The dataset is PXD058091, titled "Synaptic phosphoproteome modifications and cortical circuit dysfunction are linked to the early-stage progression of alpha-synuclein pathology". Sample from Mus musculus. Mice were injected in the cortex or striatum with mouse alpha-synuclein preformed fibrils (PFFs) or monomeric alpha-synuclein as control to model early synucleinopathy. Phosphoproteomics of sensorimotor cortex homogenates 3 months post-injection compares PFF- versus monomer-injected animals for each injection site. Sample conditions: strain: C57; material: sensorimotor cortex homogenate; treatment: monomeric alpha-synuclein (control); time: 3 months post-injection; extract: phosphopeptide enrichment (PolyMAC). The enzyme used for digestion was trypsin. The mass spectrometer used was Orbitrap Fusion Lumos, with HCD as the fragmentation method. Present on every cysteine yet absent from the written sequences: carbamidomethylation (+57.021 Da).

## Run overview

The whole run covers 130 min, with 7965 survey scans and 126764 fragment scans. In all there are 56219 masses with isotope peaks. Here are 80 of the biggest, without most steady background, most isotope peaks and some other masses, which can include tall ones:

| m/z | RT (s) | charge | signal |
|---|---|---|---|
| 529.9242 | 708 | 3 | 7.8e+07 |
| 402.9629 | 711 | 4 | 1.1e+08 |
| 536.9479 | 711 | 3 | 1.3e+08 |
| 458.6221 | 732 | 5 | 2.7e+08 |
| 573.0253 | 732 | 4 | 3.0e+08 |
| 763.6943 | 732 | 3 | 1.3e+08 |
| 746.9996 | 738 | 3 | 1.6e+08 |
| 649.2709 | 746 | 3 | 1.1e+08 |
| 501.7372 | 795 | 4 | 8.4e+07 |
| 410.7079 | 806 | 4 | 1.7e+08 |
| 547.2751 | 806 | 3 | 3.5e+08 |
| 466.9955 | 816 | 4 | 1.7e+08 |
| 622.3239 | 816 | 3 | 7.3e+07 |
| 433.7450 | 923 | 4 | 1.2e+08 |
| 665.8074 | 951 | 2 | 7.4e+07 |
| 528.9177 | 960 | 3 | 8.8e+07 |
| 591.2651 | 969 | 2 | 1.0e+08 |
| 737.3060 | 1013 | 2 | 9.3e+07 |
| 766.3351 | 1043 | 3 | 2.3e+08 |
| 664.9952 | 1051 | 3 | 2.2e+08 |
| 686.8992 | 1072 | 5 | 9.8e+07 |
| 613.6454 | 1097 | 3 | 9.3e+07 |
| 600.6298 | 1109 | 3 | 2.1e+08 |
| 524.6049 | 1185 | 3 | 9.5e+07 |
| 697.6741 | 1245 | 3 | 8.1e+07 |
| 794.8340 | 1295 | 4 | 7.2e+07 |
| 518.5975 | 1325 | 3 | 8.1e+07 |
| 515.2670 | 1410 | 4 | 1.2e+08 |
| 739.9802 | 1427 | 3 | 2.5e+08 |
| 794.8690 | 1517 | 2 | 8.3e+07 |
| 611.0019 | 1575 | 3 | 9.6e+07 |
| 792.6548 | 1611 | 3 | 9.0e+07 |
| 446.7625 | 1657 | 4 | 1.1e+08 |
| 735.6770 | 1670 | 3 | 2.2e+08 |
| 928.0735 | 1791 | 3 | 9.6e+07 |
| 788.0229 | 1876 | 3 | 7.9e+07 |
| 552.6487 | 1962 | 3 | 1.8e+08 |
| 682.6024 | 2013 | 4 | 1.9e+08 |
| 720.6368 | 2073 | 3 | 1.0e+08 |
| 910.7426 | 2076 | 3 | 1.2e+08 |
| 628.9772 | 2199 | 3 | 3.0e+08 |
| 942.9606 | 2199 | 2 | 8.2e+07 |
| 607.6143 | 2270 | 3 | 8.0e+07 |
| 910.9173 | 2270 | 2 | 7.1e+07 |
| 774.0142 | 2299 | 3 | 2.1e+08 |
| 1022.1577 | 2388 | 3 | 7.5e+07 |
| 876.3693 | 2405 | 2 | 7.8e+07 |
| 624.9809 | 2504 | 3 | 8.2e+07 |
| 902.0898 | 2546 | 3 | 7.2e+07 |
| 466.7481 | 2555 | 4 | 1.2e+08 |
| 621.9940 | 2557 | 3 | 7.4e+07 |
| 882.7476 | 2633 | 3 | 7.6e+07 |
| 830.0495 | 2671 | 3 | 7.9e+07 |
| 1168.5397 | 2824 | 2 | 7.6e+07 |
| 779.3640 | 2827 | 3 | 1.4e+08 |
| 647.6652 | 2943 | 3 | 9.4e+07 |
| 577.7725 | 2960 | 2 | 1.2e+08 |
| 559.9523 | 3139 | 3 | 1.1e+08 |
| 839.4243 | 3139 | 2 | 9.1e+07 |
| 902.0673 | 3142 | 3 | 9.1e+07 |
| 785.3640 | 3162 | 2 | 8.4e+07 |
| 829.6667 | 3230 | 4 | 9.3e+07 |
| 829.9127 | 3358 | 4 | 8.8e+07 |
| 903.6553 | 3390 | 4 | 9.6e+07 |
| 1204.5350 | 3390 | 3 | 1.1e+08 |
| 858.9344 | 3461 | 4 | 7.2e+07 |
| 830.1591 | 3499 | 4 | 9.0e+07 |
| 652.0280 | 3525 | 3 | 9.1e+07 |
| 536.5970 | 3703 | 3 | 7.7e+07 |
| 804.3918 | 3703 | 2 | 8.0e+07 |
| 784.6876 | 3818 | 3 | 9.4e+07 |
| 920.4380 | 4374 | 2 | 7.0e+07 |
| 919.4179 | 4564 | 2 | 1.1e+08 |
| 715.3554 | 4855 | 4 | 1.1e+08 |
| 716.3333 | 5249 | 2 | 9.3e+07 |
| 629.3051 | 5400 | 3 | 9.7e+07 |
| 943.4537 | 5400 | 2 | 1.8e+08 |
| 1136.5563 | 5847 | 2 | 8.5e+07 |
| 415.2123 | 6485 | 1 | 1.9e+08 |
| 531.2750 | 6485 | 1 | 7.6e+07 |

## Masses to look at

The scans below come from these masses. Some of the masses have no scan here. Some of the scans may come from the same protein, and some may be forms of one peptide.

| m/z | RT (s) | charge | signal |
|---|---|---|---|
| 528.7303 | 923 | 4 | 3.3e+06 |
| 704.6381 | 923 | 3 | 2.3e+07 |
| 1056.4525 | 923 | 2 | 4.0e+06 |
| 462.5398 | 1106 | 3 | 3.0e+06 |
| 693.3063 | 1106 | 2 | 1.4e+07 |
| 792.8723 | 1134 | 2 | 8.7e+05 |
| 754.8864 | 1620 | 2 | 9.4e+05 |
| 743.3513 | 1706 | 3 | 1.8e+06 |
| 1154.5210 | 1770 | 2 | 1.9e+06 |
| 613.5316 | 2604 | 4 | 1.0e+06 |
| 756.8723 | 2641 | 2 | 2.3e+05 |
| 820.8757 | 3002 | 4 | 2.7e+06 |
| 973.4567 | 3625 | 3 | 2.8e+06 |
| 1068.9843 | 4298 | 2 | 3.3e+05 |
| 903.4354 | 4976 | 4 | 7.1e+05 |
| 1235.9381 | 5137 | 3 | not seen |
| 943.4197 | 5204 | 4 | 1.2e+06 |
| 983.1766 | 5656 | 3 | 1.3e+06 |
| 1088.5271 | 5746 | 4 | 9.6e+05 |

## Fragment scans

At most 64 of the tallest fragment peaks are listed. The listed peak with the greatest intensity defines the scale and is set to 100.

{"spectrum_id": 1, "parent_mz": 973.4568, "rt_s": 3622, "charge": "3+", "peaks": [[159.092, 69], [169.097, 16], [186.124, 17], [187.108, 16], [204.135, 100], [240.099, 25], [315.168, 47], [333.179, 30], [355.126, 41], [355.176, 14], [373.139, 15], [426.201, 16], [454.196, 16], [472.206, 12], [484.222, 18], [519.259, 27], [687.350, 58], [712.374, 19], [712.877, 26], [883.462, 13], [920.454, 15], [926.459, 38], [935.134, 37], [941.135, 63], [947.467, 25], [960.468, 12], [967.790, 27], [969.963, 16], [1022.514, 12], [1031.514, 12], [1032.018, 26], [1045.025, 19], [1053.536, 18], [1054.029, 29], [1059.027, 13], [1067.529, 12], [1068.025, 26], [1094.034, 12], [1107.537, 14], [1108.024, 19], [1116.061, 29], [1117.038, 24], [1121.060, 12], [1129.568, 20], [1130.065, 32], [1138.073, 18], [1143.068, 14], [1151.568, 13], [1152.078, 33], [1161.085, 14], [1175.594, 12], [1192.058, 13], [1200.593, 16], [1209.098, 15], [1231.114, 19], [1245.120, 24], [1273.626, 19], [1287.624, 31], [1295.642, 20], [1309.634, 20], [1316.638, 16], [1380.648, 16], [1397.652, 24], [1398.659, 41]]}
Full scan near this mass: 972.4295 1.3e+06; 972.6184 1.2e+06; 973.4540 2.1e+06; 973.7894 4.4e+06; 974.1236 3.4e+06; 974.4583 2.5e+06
Annotated peaks: 204.135 y2 +GK, 333.179 y3 +E, 519.259 y4 +W, 687.350 y6 +PA, 883.462 y8 +PV, 712.374 y13^2, 1273.626 y22^2, 373.139 b3 +EQD, 472.206 b4 +V, 186.124 y2-18, 187.108 y2-17, 315.168 y3-18, 240.099 b2-18, 355.126 b3-18, 454.196 b4-18, 1397.652 b12-98, 1067.529 b19-98^2, 1116.061 b20-98^2, 1151.568 b21-98^2, 1192.058 b21-17^2, 967.790 prec-17^3, 169.097 int. PA, 355.176 int. PAW, 484.222 int. PAWE, 159.092 imm(W), 712.877 y13^2 13C, 1068.025 b19-98^2 13C, 1152.078 b21-98^2 13C, 1398.659 b12-98 13C
Call: EQDVVQGWRETS[Phospho]PTRGEPVPAWEGK [65%] or EQDVVQGWRET[Phospho]SPTRGEPVPAWEGK [20%]

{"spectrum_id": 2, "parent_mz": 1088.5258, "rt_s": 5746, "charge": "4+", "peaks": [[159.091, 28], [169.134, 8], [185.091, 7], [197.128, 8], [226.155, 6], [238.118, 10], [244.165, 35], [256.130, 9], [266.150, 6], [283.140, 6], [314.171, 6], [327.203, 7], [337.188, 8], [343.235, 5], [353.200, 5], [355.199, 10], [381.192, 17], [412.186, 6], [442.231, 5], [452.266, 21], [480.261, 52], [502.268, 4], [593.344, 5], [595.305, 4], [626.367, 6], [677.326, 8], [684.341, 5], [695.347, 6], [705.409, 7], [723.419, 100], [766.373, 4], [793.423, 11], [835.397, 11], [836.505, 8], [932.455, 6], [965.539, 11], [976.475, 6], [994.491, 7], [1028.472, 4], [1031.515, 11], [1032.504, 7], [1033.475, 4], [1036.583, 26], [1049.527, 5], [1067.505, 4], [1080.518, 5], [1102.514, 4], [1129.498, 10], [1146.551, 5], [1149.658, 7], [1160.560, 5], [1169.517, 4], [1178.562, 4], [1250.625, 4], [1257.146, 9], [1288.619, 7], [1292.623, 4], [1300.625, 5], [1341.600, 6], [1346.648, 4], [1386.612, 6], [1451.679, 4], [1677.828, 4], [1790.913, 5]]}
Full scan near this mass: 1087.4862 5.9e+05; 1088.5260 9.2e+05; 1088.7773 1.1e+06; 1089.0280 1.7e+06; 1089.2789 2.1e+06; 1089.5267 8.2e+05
Annotated peaks: 244.165 y2 +PK, 343.235 y3 +V, 626.367 y5 +PW, 723.419 y6 +P, 836.505 y7 +I, 965.539 y8 +E, 1036.583 y9 +A, 1149.658 y10 +L, 1300.625 y34^3, 197.128 b2 +VP, 355.199 b4 +SA, 766.373 b8, 1049.527 b11 +SPV, 226.155 y2-18, 266.150 b3-18, 337.188 b4-18, 835.397 b9-18, 932.455 b10-18, 1031.515 b11-18, 1032.504 b11-17, 169.134 a2, 327.203 a4, 185.091 int. PS, 238.118 int. PSA-18, 256.130 int. PSA, 283.140 int. PGQ, 314.171 int. LAE, 381.192 int. PPW, 412.186 int. PGQE, 442.231 int. PDTK, 480.261 int. PPWV, 695.347 int. PPTRNE, 159.091 imm(W)
Call: VPSAPGQESPVPDTKST[Phospho]PPTRNEPTT[Phospho]PSWLAEIPPWVPK [10%] or VPSAPGQESPVPDTKS[Phospho]T[Phospho]PPTRNEPTTPSWLAEIPPWVPK [10%] or VPSAPGQESPVPDTKSTPPTRNEPTT[Phospho]PS[Phospho]WLAEIPPWVPK [10%] or VPSAPGQES[Phospho]PVPDTKST[Phospho]PPTRNEPTTPSWLAEIPPWVPK [10%]

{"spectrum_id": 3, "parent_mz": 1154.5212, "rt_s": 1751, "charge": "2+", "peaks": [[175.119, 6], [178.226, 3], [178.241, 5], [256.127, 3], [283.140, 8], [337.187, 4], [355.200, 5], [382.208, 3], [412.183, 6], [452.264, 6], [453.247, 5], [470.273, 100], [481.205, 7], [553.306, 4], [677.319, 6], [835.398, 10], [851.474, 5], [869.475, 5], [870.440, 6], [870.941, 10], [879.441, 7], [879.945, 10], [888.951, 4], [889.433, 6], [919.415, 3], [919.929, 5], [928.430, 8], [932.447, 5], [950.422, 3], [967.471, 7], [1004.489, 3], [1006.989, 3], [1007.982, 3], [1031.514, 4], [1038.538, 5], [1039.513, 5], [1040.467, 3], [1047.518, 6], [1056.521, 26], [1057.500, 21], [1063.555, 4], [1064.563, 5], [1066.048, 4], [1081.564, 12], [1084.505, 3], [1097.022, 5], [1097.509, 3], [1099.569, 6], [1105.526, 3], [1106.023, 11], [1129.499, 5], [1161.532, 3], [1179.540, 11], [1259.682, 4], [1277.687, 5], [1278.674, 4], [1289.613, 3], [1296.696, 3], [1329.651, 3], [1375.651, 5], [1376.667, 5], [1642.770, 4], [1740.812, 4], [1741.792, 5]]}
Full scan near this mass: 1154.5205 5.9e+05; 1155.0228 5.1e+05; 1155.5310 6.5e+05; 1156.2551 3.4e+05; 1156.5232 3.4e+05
Annotated peaks: 175.119 y1 +R, 470.273 y4 +PPT, 967.471 y8, 1179.540 y10 +PD, 1375.651 y12 +PV, 355.200 b4, 1129.499 b11, 452.264 y4-18, 453.247 y4-17, 553.306 y5-98, 869.475 y8-98, 950.422 y8-17, 1081.564 y10-98, 1161.532 y10-18, 1277.687 y12-98, 928.430 y17-98^2, 337.187 b4-18, 835.398 b9-98, 932.447 b10-98, 1031.514 b11-98, 1740.812 b17-98, 919.415 b18-98^2, 1105.526 prec-98^2, 256.127 int. PSA, 283.140 int. PGQ, 412.183 int. PGQE
Call: VPSAPGQES[Phospho]PVPDTKST[Phospho]PPTR [80%]

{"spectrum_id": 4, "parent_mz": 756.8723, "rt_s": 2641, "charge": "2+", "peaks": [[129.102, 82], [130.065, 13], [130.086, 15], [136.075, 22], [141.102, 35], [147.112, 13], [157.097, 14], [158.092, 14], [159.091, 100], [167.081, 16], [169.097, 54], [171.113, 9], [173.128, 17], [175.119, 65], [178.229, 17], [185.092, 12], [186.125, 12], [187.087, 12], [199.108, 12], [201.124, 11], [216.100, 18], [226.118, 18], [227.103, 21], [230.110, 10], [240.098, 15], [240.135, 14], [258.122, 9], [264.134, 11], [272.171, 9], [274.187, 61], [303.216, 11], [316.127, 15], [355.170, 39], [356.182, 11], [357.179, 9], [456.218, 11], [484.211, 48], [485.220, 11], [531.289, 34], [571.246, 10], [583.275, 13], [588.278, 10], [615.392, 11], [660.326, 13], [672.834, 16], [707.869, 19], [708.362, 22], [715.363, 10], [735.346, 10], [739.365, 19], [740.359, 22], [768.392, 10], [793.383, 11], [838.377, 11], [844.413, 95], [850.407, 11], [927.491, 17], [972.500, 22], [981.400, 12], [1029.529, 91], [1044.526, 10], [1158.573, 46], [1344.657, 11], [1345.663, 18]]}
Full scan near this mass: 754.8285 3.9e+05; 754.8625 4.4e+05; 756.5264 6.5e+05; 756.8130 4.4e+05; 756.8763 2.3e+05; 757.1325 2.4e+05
Annotated peaks: 175.119 y1 +R, 274.187 y2 +V, 531.289 y4 +QE, 660.326 y5 +E, 844.413 y7 +SP, 972.500 y8 +K, 1029.529 y9 +G, 1158.573 y10 +E, 1344.657 y11 +W, 672.834 y11^2, 708.362 y12^2 +A, 169.097 b2 +PA, 355.170 b3 +W, 484.211 b4 +E, 158.092 y1-17, 739.365 y6-18, 740.359 y6-17, 141.102 a2, 157.097 int. SP-28, 167.081 int. SP-18, 185.092 int. SP, 186.125 int. GK, 199.108 int. PE-28, 227.103 int. PE, 258.122 int. AW, 316.127 int. WE, 357.179 int. QEV, 583.275 int. PEQEV, 159.091 imm(W), 1345.663 y11 13C
Call: PAWEGKSPEQEVR [99%]

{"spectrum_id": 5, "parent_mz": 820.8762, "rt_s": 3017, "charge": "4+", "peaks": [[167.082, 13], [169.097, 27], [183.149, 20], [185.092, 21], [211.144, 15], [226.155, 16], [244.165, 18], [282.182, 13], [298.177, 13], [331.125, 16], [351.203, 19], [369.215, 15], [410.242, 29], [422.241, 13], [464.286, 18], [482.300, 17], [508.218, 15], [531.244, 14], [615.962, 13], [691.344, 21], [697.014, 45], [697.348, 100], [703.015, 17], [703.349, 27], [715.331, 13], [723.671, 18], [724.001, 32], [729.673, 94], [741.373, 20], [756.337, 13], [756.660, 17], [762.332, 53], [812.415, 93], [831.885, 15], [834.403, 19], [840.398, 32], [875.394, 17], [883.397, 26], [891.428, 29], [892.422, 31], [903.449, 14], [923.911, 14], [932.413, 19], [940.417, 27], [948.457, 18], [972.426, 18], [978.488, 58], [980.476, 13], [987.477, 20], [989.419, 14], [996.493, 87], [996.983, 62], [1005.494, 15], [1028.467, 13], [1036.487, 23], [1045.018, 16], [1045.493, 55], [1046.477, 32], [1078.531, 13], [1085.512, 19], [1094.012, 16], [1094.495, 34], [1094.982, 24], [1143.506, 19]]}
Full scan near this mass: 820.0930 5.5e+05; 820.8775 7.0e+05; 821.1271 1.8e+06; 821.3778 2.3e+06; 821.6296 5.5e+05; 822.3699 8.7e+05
Annotated peaks: 244.165 y2 +PK, 508.218 y4 +PS[Phospho], 1036.487 y8, 762.332 y20^3, 169.097 b2 +AP, 282.182 b3 +I, 369.215 b4 +S, 482.300 b5 +L, 812.415 b8 +SQD, 996.493 b10 +PS, 226.155 y2-18, 410.242 y4-98, 903.449 y7-18, 883.397 y16-98^2, 940.417 y17-98^2, 1094.012 y20-98^2, 351.203 b4-18, 464.286 b5-18, 978.488 b10-18, 298.177 int. PIS, 331.125 int. SQD, 422.241 int. PPLN
Call: APISLSQDPSPPLNGS[Phospho]TTSCGPDRRTPS[Phospho]PK [25%] or APISLSQDPSPPLNGSTTS[Phospho]CGPDRRTPS[Phospho]PK [20%] or APISLSQDPSPPLNGST[Phospho]TSCGPDRRTPS[Phospho]PK [15%] or APISLSQDPSPPLNGSTT[Phospho]SCGPDRRTPS[Phospho]PK [15%]

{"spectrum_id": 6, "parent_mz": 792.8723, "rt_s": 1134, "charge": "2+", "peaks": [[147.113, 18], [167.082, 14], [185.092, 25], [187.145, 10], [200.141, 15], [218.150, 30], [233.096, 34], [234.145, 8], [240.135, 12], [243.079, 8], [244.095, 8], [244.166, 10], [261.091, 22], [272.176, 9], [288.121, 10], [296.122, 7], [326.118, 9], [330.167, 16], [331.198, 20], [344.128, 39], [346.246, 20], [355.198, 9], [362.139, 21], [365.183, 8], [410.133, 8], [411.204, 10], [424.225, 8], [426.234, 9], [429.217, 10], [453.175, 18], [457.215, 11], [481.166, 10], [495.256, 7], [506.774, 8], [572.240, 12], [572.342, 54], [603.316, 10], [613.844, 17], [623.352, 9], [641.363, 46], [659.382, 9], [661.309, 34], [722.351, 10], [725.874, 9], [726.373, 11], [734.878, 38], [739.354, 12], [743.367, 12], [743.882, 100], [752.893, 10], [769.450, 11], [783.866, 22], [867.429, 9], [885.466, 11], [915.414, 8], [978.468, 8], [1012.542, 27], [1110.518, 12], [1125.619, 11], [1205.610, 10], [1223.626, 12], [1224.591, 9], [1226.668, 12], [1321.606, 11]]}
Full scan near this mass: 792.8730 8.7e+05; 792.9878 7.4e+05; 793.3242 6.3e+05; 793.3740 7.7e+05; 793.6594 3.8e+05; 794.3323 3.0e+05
Annotated peaks: 147.113 y1 +K, 218.150 y2 +A, 346.246 y3 +K, 572.342 y5 +PE, 867.429 y7 +KS[Phospho], 1110.518 y9 +DQ, 261.091 b2 +EM, 362.139 b3 +T, 200.141 y2-18, 641.363 y6-98, 769.450 y7-98, 978.468 y8-17, 1012.542 y9-98, 506.774 y9-98^2, 1125.619 y10-98, 1226.668 y11-98, 613.844 y11-98^2, 243.079 b2-18, 344.128 b3-18, 457.215 b4-18, 572.240 b5-18, 233.096 a2, 743.882 prec-98^2, 783.866 prec-18^2, 244.095 int. DQ, 330.167 int. TLD, 355.198 int. PEK, 426.234 int. PEKA
Call: EMTLDQKS[Phospho]PEKAK [99%]

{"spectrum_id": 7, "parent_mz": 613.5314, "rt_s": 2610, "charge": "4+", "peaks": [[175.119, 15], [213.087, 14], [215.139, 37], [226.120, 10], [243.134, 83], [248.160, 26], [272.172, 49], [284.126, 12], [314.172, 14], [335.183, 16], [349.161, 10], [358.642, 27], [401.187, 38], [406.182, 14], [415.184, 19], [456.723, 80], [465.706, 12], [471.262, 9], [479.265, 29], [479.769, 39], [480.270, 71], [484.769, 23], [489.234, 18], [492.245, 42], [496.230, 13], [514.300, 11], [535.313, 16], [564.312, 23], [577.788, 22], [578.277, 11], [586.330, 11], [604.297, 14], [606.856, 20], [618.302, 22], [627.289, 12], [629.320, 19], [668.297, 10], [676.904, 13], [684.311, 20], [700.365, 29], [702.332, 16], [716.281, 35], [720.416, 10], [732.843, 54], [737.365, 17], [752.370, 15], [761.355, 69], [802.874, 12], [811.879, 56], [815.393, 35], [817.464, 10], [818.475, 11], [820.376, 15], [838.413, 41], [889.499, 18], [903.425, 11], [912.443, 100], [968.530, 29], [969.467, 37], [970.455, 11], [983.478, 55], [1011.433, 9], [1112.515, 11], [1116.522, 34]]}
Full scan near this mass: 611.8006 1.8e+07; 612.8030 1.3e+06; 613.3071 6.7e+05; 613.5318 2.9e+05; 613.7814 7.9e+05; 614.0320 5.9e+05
Annotated peaks: 248.160 y2 +TK, 535.313 y5 +SSL, 737.365 y7 +SD, 838.413 y8 +T, 969.467 y9 +M, 1116.522 y10 +F, 627.289 y11^2 +H, 684.311 y13^2 +GG, 732.843 y14^2 +P, 761.355 y15^2 +G, 811.879 y16^2 +T, 716.281 b6, 358.642 b6^2, 415.184 b7^2 +I, 465.706 b8^2 +T, 668.297 b13^2, 802.874 y16-18^2, 335.183 b3-98, 618.302 b6-98, 406.182 b7-18^2, 284.126 int. PGE, 349.161 int. PGGH, 496.230 int. PGGHF
Call: KHS[Phospho]PGEITGPGGHFMTSDSSLTK [99%]

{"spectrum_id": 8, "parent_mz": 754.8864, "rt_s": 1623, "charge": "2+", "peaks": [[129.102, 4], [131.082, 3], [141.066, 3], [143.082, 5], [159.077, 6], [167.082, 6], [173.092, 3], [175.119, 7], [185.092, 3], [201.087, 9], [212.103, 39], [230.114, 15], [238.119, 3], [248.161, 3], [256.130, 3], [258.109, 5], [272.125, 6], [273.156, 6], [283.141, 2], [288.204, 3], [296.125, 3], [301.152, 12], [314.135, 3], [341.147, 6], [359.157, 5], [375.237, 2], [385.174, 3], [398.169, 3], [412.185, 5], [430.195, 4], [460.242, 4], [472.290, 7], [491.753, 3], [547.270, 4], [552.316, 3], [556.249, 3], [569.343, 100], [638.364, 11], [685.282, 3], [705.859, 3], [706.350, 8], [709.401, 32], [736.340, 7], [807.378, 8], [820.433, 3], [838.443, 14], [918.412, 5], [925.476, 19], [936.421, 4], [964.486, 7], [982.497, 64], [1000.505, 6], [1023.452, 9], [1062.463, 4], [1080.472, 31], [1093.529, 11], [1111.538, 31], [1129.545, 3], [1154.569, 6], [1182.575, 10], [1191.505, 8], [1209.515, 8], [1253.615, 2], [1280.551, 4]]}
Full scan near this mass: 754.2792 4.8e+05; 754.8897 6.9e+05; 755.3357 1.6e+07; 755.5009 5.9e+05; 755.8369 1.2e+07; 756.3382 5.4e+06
Annotated peaks: 248.161 y2 +TK, 460.242 y4 +PD, 1000.505 y9, 1154.569 y11 +PG, 129.102 y1-18, 982.497 y9-18, 491.753 y9-18^2, 1129.545 b12-17
Call: VPSAPGQESPVPDTK [65%] or ASPEGPPEAERRGR [5%]

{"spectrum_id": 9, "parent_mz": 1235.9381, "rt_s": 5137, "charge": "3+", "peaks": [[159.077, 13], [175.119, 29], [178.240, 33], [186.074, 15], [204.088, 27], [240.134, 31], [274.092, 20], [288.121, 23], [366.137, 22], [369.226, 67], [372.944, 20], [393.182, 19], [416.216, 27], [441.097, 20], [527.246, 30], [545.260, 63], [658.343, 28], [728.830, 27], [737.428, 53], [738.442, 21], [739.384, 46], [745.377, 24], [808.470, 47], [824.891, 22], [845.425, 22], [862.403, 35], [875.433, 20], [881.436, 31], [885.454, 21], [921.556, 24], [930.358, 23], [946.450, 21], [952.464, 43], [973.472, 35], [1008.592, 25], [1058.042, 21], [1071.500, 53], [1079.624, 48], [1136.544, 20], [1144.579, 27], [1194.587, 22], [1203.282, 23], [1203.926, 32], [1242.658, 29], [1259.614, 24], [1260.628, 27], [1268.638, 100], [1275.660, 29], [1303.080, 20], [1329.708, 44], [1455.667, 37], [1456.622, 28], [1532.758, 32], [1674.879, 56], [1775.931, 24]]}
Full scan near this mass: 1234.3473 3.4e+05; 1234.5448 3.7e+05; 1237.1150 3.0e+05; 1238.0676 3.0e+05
Annotated peaks: 175.119 y1 +R, 369.226 y3 +PP, 737.428 y7, 808.470 y8 +A, 921.556 y9 +L, 1008.592 y10 +S, 1079.624 y11 +A, 1329.708 y13 +SY, 1674.879 y16 +PTF, 1775.931 y17 +T, 1058.042 y20^2 +HSD, 1268.638 y24^2, 159.077 b2 +SA, 288.121 b3 +E, 416.216 b4 +K, 545.260 b5 +E, 658.343 b6 +L, 745.377 b7 +S, 527.246 b5-18
Call: SAEKELSSAVS[Phospho]PPNLHSDTPTFSYASLAGPTIPPR isolated at M+1 [85%] or SAEKELSS[Phospho]AVSPPNLHSDTPTFSYASLAGPTIPPR isolated at M+1 [15%]

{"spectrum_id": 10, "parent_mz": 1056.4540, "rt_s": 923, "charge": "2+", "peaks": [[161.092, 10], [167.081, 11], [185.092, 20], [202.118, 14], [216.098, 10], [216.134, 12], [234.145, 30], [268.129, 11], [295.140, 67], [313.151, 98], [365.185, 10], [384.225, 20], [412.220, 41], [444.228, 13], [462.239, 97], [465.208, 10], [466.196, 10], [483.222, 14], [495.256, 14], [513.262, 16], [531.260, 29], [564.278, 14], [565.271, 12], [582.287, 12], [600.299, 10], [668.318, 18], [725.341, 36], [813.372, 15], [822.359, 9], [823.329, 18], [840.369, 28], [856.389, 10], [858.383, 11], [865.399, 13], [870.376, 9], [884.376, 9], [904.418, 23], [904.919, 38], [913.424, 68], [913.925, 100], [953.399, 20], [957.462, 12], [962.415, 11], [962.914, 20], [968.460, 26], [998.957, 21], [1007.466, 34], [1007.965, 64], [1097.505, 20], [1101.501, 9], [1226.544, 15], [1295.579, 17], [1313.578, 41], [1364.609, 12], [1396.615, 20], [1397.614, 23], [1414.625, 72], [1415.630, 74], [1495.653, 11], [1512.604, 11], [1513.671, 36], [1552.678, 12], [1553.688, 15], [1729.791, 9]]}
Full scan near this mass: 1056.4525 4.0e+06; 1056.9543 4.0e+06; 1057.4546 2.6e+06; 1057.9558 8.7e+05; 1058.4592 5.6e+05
Annotated peaks: 234.145 y2 +SK, 365.185 y3 +M, 462.239 y4 +P, 1512.604 y13, 870.376 y15^2 +QV, 962.415 y17^2 +PS, 600.299 b6, 216.134 y2-18, 444.228 y4-18, 531.260 y5-98, 668.318 y6-98, 725.341 y7-98, 840.369 y8-98, 968.460 y9-98, 1097.505 y10-98, 1226.544 y11-98, 1313.578 y12-98, 1414.625 y13-98, 913.424 y17-98^2, 953.399 y17-18^2, 268.129 b3-18, 483.222 b5-18, 582.287 b6-18, 1552.678 b15-98, 161.092 a2, 1007.466 prec-98^2, 167.081 int. PS-18, 185.092 int. PS, 216.098 int. SQ, 295.140 int. PSQ-18, 313.151 int. PSQ, 412.220 int. PSQV, 913.925 y17-98^2 13C, 962.914 y17^2 13C, 1007.965 prec-98^2 13C, 1415.630 y13-98 13C, 1553.688 b15-98 13C
Call: STPSQVTSEEKDGHS[Phospho]PMSK [99%]

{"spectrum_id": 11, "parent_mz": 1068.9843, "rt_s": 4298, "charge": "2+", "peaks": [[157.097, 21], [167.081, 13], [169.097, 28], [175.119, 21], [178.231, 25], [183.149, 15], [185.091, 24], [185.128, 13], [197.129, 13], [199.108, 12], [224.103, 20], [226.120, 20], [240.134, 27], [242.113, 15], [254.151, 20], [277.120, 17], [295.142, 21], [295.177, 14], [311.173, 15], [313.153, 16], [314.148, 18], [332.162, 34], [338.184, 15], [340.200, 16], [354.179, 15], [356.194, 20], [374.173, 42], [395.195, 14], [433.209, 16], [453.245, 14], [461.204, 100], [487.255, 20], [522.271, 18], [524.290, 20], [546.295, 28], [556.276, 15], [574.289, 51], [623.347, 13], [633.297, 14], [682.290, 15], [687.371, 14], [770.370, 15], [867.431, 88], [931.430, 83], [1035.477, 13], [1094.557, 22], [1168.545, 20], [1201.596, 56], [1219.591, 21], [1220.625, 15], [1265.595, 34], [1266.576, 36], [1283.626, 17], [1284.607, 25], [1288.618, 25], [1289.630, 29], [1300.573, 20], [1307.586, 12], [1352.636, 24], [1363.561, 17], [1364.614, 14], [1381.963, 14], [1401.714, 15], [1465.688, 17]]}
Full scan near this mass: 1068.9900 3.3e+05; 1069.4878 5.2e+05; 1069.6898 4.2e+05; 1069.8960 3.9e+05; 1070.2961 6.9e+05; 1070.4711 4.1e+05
Annotated peaks: 175.119 y1 +R, 931.430 y8, 1363.561 y12, 682.290 y12^2, 185.091 b2 +SP, 332.162 b3 +F, 461.204 b4 +E, 574.289 b5 +I, 687.371 b6 +I, 867.431 y8-64, 1168.545 y11-98, 1265.595 y12-98, 633.297 y12-98^2, 1352.636 y13-98, 167.081 b2-18, 314.148 b3-18, 556.276 b5-18, 157.097 a2, 433.209 a4, 546.295 a5, 374.173 int. PFE, 487.255 int. PFEI
Call: SPFEIISPPAS[Phospho]PPEM[Oxidation]TGQR [90%]

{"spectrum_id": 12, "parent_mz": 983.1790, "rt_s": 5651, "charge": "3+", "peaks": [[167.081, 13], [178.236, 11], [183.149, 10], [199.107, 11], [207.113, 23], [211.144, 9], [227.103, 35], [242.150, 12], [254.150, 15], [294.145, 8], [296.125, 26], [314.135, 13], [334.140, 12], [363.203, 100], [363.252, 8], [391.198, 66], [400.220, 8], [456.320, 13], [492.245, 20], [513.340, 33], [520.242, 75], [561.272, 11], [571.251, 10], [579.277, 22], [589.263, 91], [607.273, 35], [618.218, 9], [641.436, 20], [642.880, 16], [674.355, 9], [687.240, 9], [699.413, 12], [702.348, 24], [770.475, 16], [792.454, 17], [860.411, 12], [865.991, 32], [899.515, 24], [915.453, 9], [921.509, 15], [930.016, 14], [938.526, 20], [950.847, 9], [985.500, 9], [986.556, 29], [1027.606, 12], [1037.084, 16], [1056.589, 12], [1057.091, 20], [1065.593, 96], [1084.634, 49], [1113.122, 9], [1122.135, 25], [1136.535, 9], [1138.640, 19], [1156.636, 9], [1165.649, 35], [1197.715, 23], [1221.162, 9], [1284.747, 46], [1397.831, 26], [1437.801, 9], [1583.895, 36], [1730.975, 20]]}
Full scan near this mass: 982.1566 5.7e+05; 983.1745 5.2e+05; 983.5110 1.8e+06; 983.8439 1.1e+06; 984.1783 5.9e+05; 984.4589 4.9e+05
Annotated peaks: 456.320 y4, 513.340 y5 +G, 641.436 y6 +K, 770.475 y7 +E, 899.515 y8 +E, 1027.606 y9 +K, 1084.634 y10 +G, 1197.715 y11 +L, 1284.747 y12 +S, 642.880 y12^2, 1397.831 y13 +L, 699.413 y13^2, 1583.895 y15 +GE, 792.454 y15^2, 1730.975 y16 +F, 865.991 y16^2, 930.016 y17^2 +Q, 986.556 y18^2 +L, 1037.084 y19^2 +T, 1065.593 y20^2 +G, 1122.135 y21^2 +L, 1165.649 y22^2 +S, 618.218 b5, 921.509 y17-17^2, 1056.589 y20-18^2, 1057.091 y20-17^2, 1113.122 y21-18^2, 1156.636 y22-18^2, 1221.162 y23-18^2, 207.113 b2-18, 294.145 b3-98, 391.198 b4-98, 520.242 b5-98, 607.273 b6-98, 687.240 b6-18, 183.149 int. PL-28, 199.107 int. PE-28, 211.144 int. PL, 227.103 int. PE, 242.150 int. LQ, 296.125 int. PES-18, 314.135 int. PES, 334.140 int. FGE, 400.220 int. GTLQ
Call: [Gln->pyro-Glu]-QLS[Phospho]PESLGTLQFGELSLGKEEKGPLVK [99%]

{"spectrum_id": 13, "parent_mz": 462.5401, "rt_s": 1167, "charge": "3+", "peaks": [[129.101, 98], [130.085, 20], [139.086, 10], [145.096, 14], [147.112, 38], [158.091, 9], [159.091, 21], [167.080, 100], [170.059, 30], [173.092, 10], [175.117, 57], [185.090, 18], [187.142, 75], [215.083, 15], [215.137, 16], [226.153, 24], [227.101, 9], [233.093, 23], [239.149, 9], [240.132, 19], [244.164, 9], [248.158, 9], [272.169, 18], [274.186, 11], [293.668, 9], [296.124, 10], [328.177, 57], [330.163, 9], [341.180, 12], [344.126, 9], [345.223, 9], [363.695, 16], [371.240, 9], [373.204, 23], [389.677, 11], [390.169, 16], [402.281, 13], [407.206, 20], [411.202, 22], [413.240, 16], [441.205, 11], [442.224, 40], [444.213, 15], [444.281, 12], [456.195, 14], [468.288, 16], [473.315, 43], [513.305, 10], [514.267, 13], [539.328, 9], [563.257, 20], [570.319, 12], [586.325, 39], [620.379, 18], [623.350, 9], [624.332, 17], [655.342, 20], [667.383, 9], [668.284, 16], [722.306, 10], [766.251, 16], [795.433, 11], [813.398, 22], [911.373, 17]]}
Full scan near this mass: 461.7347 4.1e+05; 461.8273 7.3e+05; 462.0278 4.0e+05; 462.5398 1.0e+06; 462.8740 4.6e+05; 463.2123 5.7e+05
Compared with scan 6, the neutral mass is about 199.13 Da lighter. The peaks in common include that scan's y1. Moved by the same mass: scan 6's y5 to 373.204 (y3 here), y9 to 911.373 (y7 here).
Annotated peaks: 147.112 y1 +K, 373.204 y3 +PE, 911.373 y7, 456.195 y7^2, 563.257 y9^2 +TL, 129.101 y1-18, 130.085 y1-17, 442.224 y4-98, 570.319 y5-98, 389.677 y6-18^2, 390.169 y6-17^2, 813.398 y7-98, 407.206 y7-98^2, 514.267 y9-98^2, 344.126 b3-18, 233.093 a2, 330.163 int. TLD
Call: EMTLDQKS[Phospho]PEK [99%]

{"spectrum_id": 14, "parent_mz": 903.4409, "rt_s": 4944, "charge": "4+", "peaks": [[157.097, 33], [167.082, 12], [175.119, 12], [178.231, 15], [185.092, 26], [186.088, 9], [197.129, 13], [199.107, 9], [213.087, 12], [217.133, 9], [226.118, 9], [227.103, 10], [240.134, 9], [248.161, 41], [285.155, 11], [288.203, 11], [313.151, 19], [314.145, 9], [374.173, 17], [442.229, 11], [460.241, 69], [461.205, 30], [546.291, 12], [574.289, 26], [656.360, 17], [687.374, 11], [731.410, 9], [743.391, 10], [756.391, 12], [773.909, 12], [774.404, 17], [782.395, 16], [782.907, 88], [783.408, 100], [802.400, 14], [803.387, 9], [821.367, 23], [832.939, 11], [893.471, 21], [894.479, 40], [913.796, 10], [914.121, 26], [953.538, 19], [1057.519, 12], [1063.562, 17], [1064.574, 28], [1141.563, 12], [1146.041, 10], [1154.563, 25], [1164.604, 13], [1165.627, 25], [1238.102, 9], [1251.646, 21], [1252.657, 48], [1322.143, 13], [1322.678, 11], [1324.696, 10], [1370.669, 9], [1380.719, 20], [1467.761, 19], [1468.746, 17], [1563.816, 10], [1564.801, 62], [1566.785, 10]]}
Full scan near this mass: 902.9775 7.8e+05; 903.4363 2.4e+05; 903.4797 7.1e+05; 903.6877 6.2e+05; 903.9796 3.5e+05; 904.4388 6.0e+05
Compared with scan 11, this peptide measures about 1473.78 Da heavier. Recurring here: that scan's b2, b4, b5 and b6.
Annotated peaks: 248.161 y2 +TK, 460.241 y4 +PD, 656.360 y6 +PV, 743.391 y7 +S, 1057.519 y10 +GQE, 1154.563 y11 +P, 832.939 y16^2, 802.400 y23^3, 185.092 b2 +SP, 461.205 b4 +FE, 574.289 b5 +I, 687.374 b6 +I, 774.404 b7 +S, 442.229 y4-18, 1146.041 y22-17^2, 1566.785 y30-18^2, 167.082 b2-18, 314.145 b3-18, 756.391 b7-18, 157.097 a2, 546.291 a5, 226.118 int. APG, 313.151 int. SAPG, 374.173 int. PFE
Call: SPFEIISPPAS[Phospho]PPEMTGQRVPSAPGQESPVPDTK [75%] or SPFEIISPPASPPEMT[Phospho]GQRVPSAPGQESPVPDTK [10%]

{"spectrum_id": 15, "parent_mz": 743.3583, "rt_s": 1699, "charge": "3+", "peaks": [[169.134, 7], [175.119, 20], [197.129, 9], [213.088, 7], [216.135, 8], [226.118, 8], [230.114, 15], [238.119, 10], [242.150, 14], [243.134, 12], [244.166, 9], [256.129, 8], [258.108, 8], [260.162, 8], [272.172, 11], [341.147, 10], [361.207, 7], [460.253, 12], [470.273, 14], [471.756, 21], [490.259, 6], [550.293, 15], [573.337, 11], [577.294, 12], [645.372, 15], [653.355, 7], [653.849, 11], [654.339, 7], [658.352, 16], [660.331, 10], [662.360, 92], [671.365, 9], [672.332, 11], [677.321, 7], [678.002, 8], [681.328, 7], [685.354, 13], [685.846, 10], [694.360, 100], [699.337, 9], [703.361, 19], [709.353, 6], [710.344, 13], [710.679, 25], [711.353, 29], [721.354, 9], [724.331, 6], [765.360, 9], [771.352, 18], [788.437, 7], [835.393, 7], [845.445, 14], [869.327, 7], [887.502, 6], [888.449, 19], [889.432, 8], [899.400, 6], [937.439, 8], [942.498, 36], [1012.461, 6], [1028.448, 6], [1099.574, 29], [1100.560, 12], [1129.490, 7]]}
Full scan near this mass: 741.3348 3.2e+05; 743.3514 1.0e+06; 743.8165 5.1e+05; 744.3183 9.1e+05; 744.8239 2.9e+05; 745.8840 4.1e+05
Annotated peaks: 175.119 y1 +R, 470.273 y4 +PPT, 658.352 y6 +ST, 887.502 y8 +TK, 1099.574 y10 +PD, 550.293 y10^2, 937.439 y17^2, 197.129 b2 +VP, 1129.490 b11, 888.449 y17-98^2, 835.393 b9-98, 169.134 a2
Call: VPSAPGQES[Phospho]PVPDTKSTPPTR [90%]

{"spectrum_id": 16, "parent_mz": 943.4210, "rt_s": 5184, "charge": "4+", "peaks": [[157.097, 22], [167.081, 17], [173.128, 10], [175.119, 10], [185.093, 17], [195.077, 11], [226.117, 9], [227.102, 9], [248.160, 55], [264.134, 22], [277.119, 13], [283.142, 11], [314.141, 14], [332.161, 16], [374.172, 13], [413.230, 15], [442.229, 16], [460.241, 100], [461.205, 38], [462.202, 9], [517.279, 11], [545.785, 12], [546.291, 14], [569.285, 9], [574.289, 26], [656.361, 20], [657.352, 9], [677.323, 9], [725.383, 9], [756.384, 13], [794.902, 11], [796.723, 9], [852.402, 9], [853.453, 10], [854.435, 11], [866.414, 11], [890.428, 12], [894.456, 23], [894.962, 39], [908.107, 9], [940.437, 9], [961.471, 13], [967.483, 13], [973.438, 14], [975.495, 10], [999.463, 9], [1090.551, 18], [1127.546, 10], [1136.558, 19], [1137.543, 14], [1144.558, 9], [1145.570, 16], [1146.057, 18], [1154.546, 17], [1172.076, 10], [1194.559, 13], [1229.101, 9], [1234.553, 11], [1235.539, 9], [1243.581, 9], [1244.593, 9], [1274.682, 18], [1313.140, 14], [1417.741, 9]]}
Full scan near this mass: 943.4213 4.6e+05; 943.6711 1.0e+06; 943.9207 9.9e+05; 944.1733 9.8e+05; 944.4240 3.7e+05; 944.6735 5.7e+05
Relative to scan 11, this peptide measures about 1633.70 Da heavier. The peaks in common include that scan's b2, b3, b4 and b5.
Annotated peaks: 248.160 y2 +TK, 460.241 y4 +PD, 656.361 y6 +PV, 1234.553 y11, 1194.559 y22^2, 185.093 b2 +SP, 332.161 b3 +F, 461.205 b4 +E, 574.289 b5 +I, 442.229 y4-18, 725.383 y7-98, 854.435 y8-98, 1136.558 y11-98, 1145.570 y22-98^2, 167.081 b2-18, 756.384 b7-98, 853.453 b8-98, 157.097 a2, 546.291 a5, 226.117 int. APG, 227.102 int. PE, 277.119 int. FE, 283.142 int. PGQ, 374.172 int. PFE
Call: SPFEIIS[Phospho]PPAS[Phospho]PPEMTGQRVPSAPGQES[Phospho]PVPDTK [80%]

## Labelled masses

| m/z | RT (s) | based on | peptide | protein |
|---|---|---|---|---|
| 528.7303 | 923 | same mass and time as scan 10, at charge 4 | STPSQVTSEEKDGHS[Phospho]PMSK | Map1a |
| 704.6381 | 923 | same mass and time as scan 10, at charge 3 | STPSQVTSEEKDGHS[Phospho]PMSK | Map1a |
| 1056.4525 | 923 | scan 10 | STPSQVTSEEKDGHS[Phospho]PMSK | Map1a |
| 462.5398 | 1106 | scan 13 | EMTLDQKS[Phospho]PEK | Map1a |
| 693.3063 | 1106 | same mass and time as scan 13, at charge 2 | EMTLDQKS[Phospho]PEK | Map1a |
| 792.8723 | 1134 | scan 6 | EMTLDQKS[Phospho]PEKAK | Map1a |
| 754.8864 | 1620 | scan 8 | VPSAPGQESPVPDTK (uncertain) | Map1a, if the peptide is right |
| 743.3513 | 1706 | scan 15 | VPSAPGQES[Phospho]PVPDTKSTPPTR | Map1a |
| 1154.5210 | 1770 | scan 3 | VPSAPGQES[Phospho]PVPDTKST[Phospho]PPTR (uncertain) | Map1a, if the peptide is right |
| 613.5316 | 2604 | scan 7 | KHS[Phospho]PGEITGPGGHFMTSDSSLTK | Map1a |
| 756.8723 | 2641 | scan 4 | PAWEGKSPEQEVR | Map1a |
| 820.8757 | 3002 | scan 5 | APISLSQDPSPPLNGS[Phospho]TTSCGPDRRTPS[Phospho]PK (only a guess) | Map1a, if the peptide is right |
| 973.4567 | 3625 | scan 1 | EQDVVQGWRETS[Phospho]PTRGEPVPAWEGK (site uncertain) | Map1a |
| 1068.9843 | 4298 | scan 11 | SPFEIISPPAS[Phospho]PPEM[Oxidation]TGQR | Map1a |
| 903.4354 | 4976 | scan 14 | SPFEIISPPAS[Phospho]PPEMTGQRVPSAPGQESPVPDTK (site uncertain) | Map1a |
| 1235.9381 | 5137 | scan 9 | SAEKELSSAVS[Phospho]PPNLHSDTPTFSYASLAGPTIPPR isolated at M+1 (site uncertain) | Map1a |
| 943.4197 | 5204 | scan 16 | SPFEIIS[Phospho]PPAS[Phospho]PPEMTGQRVPSAPGQES[Phospho]PVPDTK (uncertain) | Map1a, if the peptide is right |
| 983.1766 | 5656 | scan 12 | [Gln->pyro-Glu]-QLS[Phospho]PESLGTLQFGELSLGKEEKGPLVK | Map1a |
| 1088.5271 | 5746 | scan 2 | VPSAPGQESPVPDTKST[Phospho]PPTRNEPTT[Phospho]PSWLAEIPPWVPK (only a guess) | Map1a, if the peptide is right |

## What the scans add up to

- Scans 1, 4, 6, 7, 9, 10, 11, 12, 13, 14 and 15: 11 peptides of Microtubule-associated protein 1A (Map1a, Q9QYR6). These scans cover residues 1203-1229, 1287-1309, 1573-1585, 1623-1654, 1762-1801, 1983-2017 and 2623-2641 of its 2776 residues. Scans 2, 3, 5, 8 and 16 may belong here too.